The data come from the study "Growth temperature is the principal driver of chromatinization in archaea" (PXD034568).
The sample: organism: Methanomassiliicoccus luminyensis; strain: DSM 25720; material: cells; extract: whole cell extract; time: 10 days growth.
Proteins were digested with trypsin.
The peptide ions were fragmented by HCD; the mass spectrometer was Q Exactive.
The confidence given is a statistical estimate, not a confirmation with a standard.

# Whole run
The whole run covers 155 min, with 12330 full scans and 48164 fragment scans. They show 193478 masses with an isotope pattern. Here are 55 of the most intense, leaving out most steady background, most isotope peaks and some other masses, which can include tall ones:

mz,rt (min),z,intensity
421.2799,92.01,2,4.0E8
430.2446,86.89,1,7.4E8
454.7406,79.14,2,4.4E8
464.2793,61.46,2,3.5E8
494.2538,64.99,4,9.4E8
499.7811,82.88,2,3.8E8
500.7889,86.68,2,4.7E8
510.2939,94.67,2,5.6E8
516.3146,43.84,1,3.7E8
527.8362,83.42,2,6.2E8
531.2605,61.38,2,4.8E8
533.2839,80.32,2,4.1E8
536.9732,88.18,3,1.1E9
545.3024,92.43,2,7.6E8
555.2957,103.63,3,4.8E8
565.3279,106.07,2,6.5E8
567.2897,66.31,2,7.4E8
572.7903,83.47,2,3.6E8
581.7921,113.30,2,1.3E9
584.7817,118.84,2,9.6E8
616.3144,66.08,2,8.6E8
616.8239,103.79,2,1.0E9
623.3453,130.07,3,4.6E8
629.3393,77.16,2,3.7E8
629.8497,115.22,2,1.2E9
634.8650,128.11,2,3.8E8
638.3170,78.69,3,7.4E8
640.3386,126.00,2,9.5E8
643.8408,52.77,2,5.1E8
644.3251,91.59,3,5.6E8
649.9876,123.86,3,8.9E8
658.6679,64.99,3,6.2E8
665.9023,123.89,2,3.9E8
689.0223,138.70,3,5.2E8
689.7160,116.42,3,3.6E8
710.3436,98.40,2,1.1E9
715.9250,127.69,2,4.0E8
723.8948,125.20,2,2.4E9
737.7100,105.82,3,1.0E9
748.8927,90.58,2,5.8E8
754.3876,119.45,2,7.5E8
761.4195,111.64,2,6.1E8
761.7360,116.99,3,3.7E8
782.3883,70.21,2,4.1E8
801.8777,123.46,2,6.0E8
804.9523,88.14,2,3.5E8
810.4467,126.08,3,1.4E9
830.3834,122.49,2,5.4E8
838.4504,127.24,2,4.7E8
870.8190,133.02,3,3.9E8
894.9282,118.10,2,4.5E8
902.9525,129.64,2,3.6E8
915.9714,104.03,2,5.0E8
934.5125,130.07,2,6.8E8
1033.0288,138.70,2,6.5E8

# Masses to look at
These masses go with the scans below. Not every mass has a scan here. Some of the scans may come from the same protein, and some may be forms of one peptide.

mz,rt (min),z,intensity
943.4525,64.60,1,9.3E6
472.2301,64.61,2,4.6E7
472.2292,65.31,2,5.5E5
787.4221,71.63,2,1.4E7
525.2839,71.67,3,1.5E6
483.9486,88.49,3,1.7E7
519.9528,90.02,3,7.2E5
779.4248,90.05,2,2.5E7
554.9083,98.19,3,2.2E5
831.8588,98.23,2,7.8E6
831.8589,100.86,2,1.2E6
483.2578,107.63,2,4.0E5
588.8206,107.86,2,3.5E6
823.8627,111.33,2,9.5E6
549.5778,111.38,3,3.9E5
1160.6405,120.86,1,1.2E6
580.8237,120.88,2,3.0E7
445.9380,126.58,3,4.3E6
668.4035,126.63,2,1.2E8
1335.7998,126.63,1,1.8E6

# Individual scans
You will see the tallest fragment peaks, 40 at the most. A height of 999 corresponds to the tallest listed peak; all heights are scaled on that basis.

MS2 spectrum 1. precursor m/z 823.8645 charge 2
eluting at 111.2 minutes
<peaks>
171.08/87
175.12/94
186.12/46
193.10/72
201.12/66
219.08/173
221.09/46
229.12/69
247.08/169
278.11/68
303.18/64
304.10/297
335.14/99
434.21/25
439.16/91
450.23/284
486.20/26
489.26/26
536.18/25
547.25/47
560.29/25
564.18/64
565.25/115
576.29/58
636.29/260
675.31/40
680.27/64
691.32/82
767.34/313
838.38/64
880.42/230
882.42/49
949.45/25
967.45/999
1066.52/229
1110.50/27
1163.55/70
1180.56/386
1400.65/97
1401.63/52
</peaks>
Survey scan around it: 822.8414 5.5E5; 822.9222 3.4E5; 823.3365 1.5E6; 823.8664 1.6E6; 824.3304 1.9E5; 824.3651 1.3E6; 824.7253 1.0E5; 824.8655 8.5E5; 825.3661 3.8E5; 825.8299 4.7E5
Interpretation: DMGYNVSLMADSTSR (prob. 0.99)
Annotated peaks: 175.12 y1, 193.10 internal GY-CO, 201.12 internal SL, 219.08 a2, 221.09 internal GY, 247.08 b2, 278.11 internal YN, 304.10 b3, 335.14 internal GYN, 434.21 internal GYNV, 450.23 y4, 547.25 y5-H2O, 564.18 b5-NH3, 565.25 y5, 636.29 y6, 680.27 b6, 767.34 y7, 880.42 y8, 967.45 y9, 1066.52 y10, 1163.55 y11-NH3, 1180.56 y11, 1400.65 y13

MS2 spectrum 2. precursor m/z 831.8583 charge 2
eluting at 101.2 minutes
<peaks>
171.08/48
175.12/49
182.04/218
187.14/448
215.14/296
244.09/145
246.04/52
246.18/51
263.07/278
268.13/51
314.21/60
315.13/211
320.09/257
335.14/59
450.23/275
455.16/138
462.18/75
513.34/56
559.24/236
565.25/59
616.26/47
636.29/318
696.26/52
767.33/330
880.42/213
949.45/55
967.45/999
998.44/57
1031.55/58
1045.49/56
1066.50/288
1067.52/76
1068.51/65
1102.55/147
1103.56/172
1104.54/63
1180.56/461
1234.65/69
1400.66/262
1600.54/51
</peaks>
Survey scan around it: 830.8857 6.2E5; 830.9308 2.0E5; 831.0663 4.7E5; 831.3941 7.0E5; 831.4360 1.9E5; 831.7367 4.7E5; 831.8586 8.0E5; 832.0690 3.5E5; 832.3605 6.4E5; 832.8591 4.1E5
Compared with scan 1, this peptide measures about 15.99 Da heavier. Recurring here: scan 1's y1, y4, y5, y6, y7, y8, y9 and y11. Shifted by that mass: that scan's b2 to 263.07, b3 to 320.09, b6 to 696.26.
Interpretation: DM(+15.99)GYNVSLMADSTSR (prob. 0.99)
Annotated peaks: 175.12 y1, 263.07 b2, 320.09 b3, 335.14 internal GYN, 450.23 y4, 565.25 y5, 636.29 y6, 696.26 b6, 767.33 y7, 880.42 y8, 967.45 y9, 1180.56 y11

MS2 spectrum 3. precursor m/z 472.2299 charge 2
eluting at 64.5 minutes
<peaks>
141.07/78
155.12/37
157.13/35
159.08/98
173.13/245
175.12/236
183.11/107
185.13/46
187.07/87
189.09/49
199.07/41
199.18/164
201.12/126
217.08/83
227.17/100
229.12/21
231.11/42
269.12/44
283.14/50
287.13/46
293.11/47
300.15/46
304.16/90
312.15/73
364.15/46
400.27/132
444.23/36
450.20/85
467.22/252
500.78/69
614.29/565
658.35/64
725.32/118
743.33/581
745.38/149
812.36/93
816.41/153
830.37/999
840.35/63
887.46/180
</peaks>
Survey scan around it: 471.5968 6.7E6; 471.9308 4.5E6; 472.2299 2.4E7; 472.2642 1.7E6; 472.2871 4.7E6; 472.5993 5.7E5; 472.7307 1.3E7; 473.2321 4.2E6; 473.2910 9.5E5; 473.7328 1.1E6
Interpretation: LSEFYER (prob. 0.90); ISEFYER (prob. 0.10)
These differ only by I and L, which have the same mass.
Annotated peaks for the leading candidate: 173.13 a2, 175.12 y1, 183.11 b2-H2O, 189.09 internal SE-CO, 199.07 internal SE-H2O, 201.12 b2, 217.08 internal SE, 287.13 y2-NH3, 293.11 internal YE, 304.16 y2, 312.15 b3-H2O, 364.15 internal SEF, 450.20 y3-NH3, 467.22 y3, 614.29 y4, 725.32 y5-H2O, 743.33 y5, 812.36 y6-H2O, 830.37 y6

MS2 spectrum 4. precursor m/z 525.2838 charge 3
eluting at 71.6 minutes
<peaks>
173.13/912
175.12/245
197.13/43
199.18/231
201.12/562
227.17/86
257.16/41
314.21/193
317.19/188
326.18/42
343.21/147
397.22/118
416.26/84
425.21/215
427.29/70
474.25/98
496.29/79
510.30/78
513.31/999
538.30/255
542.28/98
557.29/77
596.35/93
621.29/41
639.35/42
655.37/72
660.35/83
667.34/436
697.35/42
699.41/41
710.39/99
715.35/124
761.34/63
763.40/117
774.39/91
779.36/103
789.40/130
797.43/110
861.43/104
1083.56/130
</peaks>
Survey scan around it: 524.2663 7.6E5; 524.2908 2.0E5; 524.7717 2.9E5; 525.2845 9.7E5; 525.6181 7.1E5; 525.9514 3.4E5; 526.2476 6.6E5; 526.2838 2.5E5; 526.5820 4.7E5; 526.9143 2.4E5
Interpretation: TVLIANTSNM(+15.99)PVAAR (prob. 0.99)
Annotated peaks: 173.13 a2, 175.12 y1, 197.13 internal PV, 199.18 internal LI-CO, 201.12 b2, 227.17 internal LI, 257.16 y5²⁺, 314.21 b3, 317.19 y3, 416.26 y4, 427.29 b4, 496.29 y5-NH3, 513.31 y5, 596.35 y6-CH4SO, 660.35 y6, 710.39 y7-CH4SO, 774.39 y7, 797.43 y8-CH4SO, 861.43 y8, 1083.56 y11-CH4SO

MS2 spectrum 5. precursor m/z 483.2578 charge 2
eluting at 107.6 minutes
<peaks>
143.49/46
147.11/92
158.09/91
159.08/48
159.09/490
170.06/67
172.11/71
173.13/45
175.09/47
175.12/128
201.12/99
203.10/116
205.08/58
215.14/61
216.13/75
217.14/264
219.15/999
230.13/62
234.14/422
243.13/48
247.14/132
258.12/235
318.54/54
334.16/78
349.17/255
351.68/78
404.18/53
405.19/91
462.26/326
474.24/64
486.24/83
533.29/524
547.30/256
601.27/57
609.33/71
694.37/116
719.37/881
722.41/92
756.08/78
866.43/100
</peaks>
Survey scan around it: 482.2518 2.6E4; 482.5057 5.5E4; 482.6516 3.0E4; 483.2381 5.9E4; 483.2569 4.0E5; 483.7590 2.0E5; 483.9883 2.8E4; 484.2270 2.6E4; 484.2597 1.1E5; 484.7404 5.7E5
Interpretation: VFWALDSK (prob. 0.99)
Annotated peaks: 147.11 y1, 159.09 imm. W, 216.13 y2-H2O, 219.15 a2, 230.13 internal WA-CO, 234.14 y2, 247.14 b2, 258.12 internal WA, 334.16 internal FW, 349.17 y3, 351.68 y6-NH3²⁺, 405.19 internal FWA, 462.26 y4, 474.24 parent-H2O²⁺, 486.24 internal WALD, 533.29 y5, 719.37 y6, 866.43 y7

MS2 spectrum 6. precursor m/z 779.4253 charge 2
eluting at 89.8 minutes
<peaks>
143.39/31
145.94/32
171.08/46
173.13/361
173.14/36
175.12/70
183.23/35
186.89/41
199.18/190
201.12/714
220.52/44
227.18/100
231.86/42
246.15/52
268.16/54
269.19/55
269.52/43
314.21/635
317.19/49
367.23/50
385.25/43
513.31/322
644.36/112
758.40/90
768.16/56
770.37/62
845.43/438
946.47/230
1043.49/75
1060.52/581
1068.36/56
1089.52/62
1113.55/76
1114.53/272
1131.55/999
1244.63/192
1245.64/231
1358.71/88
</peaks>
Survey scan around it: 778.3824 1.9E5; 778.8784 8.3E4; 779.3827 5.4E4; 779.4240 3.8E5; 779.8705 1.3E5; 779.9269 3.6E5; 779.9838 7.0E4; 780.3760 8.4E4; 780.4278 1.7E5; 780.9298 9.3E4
Relative to scan 4, the neutral mass is about 15.99 Da lighter. Recurring here: scan 4's b2, b3, y1, y3 and y5. Moved by the same mass: that scan's y6 to 644.36, y7 to 758.40, y8 to 845.43.
Interpretation: TVLIANTSNMPVAAR (prob. 0.99)
Annotated peaks: 173.13 a2, 175.12 y1, 199.18 internal LI-CO, 201.12 b2, 227.18 internal LI, 246.15 y2, 268.16 internal PVA, 314.21 b3, 317.19 y3, 513.31 y5, 644.36 y6, 758.40 y7, 845.43 y8, 946.47 y9, 1043.49 y10-NH3, 1060.52 y10, 1113.55 y11-H2O, 1114.53 y11-NH3, 1131.55 y11, 1244.63 y12, 1245.64 y12 M+1

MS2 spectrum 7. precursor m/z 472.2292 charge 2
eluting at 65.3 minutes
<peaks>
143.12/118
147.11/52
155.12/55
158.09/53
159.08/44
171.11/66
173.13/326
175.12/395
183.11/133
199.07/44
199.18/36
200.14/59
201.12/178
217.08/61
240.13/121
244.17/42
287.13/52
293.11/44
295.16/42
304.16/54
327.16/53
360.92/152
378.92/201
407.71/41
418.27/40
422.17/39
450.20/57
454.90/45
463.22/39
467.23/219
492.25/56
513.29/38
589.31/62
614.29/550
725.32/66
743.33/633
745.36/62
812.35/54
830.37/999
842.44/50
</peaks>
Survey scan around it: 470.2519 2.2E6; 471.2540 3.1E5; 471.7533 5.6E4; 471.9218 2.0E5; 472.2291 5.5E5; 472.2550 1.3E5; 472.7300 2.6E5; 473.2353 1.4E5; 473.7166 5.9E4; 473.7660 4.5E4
The same precursor as scan 3. Shared peaks include that scan's b2, y1, y2, y3, y4, y5 and y6.
Interpretation: LSEFYER (prob. 0.90); ISEFYER (prob. 0.10)
These differ only by I and L, which have the same mass.
Annotated peaks for the leading candidate: 158.09 y1-NH3, 173.13 a2, 175.12 y1, 183.11 b2-H2O, 199.07 internal SE-H2O, 201.12 b2, 217.08 internal SE, 287.13 y2-NH3, 293.11 internal YE, 304.16 y2, 450.20 y3-NH3, 463.22 parent-H2O²⁺, 467.23 y3, 614.29 y4, 725.32 y5-H2O, 743.33 y5, 812.35 y6-H2O, 830.37 y6

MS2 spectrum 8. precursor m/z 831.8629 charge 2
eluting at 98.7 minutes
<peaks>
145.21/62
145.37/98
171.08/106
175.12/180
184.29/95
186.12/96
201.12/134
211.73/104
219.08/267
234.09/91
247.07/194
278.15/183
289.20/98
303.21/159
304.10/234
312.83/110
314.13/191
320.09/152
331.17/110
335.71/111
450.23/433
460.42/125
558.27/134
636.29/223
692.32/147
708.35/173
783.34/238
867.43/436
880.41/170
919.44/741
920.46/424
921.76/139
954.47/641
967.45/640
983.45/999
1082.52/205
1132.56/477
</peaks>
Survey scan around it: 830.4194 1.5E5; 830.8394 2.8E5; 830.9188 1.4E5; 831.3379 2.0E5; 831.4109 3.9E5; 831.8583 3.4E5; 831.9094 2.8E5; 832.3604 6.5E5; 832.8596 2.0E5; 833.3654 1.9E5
Same precursor as scan 2, but 3 min earlier. A modification may sit on another residue here, which would move the fragments between the two sites. Shared peaks include that scan's y1, y4 and y6.
Interpretation: DMGYNVSLM(+15.99)ADSTSR (prob. 0.99)
Annotated peaks: 175.12 y1, 219.08 a2, 247.07 b2, 304.10 b3, 450.23 y4, 636.29 y6, 783.34 y7, 919.44 y9-CH4SO, 983.45 y9, 1082.52 y10, 1132.56 y11-CH4SO

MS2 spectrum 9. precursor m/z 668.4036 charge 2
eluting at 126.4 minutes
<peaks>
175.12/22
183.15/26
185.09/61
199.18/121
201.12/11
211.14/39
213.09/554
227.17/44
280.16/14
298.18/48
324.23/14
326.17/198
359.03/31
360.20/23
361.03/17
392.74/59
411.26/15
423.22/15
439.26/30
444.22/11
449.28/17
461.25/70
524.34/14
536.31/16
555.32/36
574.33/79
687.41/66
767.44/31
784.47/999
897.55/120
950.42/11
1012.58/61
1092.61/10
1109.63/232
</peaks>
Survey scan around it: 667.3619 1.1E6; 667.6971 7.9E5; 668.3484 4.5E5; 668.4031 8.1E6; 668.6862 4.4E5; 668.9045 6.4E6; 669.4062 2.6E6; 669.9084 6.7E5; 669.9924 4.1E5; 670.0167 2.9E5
Interpretation: LLPDIPLITGQR (prob. 0.99)
Annotated peaks: 175.12 y1, 183.15 internal LP-CO, 185.09 internal PD-CO, 199.18 a2, 211.14 internal LP, 213.09 internal PD, 227.17 b2, 324.23 b3, 326.17 internal LPD, 360.20 y3, 392.74 y7²⁺, 411.26 a4, 423.22 internal PDIP, 439.26 b4, 444.22 y4-NH3, 449.28 y8²⁺, 461.25 y4, 536.31 internal PDIPL, 555.32 y10²⁺, 574.33 y5, 687.41 y6, 767.44 y7-NH3, 784.47 y7, 897.55 y8, 1012.58 y9, 1092.61 y10-NH3, 1109.63 y10

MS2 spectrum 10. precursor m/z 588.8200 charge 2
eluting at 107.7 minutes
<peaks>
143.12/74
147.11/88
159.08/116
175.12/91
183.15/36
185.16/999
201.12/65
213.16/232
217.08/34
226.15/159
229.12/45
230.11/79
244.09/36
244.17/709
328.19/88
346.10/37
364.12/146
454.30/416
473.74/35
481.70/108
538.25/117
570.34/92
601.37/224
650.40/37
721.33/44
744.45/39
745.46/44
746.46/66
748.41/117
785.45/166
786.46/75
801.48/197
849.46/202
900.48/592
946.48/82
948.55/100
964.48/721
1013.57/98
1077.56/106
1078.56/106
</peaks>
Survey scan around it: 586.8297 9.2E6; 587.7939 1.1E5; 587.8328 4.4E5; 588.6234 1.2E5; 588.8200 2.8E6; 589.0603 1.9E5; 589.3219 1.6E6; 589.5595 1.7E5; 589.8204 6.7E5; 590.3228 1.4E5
Interpretation: VLDTM(+15.99)FPLPK (prob. 0.99)
Annotated peaks: 147.11 y1, 185.16 a2, 201.12 internal LD-CO, 213.16 b2, 217.08 internal DT, 226.15 y2-H2O, 229.12 internal LD, 244.17 y2, 328.19 b3, 346.10 internal DTM(+15.99)-H2O, 364.12 internal DTM(+15.99), 454.30 y4, 473.74 y8-H2O²⁺, 601.37 y5, 748.41 y6, 849.46 y7, 900.48 y8-CH4SO, 964.48 y8, 1013.57 y9-CH4SO, 1077.56 y9, 1078.56 y9 M+1

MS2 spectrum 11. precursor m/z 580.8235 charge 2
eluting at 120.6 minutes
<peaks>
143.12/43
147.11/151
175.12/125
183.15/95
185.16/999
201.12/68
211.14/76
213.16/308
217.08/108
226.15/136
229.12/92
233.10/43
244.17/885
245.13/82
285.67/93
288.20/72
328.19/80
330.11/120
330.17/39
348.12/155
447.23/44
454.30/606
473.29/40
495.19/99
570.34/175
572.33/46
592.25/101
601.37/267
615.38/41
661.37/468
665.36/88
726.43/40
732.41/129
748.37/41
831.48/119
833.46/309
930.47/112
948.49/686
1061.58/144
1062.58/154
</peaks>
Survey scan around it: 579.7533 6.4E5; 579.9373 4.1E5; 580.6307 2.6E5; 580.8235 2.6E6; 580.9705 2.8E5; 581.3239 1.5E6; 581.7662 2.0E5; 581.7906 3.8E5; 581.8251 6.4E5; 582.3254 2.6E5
Compared with scan 10, the neutral mass is about 15.99 Da lighter. The peaks in common include that scan's b2, b3, y1, y2, y4 and y5. Shifted by that mass: that scan's y6 to 732.41, y7 to 833.46, y8 to 948.49, y9 to 1061.58.
Interpretation: VLDTMFPLPK (prob. 0.99)
Annotated peaks: 147.11 y1, 183.15 internal PL-CO, 185.16 a2, 201.12 internal LD-CO, 211.14 internal PL, 213.16 b2, 217.08 internal DT, 226.15 y2-H2O, 229.12 internal LD, 233.10 internal TM, 244.17 y2, 245.13 internal FP, 328.19 b3, 330.11 internal DTM-H2O, 330.17 internal LDT, 348.12 internal DTM, 454.30 y4, 495.19 internal DTMF, 601.37 y5, 732.41 y6, 833.46 y7, 930.47 y8-H2O, 948.49 y8, 1061.58 y9, 1062.58 y9 M+1

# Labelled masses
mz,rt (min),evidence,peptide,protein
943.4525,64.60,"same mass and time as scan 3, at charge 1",LSEFYER,atpA
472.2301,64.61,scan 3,LSEFYER,atpA
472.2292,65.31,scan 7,LSEFYER,atpA
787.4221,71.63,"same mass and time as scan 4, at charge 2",TVLIANTSNM(+15.99)PVAAR,atpA
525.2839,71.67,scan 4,TVLIANTSNM(+15.99)PVAAR,atpA
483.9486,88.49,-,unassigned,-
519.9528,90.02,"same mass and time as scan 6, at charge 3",TVLIANTSNMPVAAR,atpA
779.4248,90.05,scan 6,TVLIANTSNMPVAAR,atpA
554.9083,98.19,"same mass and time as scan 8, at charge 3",DMGYNVSLM(+15.99)ADSTSR,atpA
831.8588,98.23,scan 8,DMGYNVSLM(+15.99)ADSTSR,atpA
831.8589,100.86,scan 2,DM(+15.99)GYNVSLMADSTSR,atpA
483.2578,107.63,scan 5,VFWALDSK,atpA
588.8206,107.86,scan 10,VLDTM(+15.99)FPLPK,atpA
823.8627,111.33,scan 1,DMGYNVSLMADSTSR,atpA
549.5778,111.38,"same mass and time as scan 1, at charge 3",DMGYNVSLMADSTSR,atpA
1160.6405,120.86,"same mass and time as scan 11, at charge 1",VLDTMFPLPK,atpA
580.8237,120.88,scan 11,VLDTMFPLPK,atpA
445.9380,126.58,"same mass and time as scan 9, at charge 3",LLPDIPLITGQR,atpA
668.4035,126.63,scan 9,LLPDIPLITGQR,atpA
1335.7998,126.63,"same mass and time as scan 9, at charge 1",LLPDIPLITGQR,atpA

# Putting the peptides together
- Scans 1, 2, 3, 4, 5, 6, 7, 8, 9, 10 and 11: 6 peptides of A-type ATP synthase subunit A (atpA, R9T7U9, Methanomassiliicoccus intestinalis). These scans cover residues 199-220, 285-299, 315-329, 358-364 and 405-412 of its 579 residues.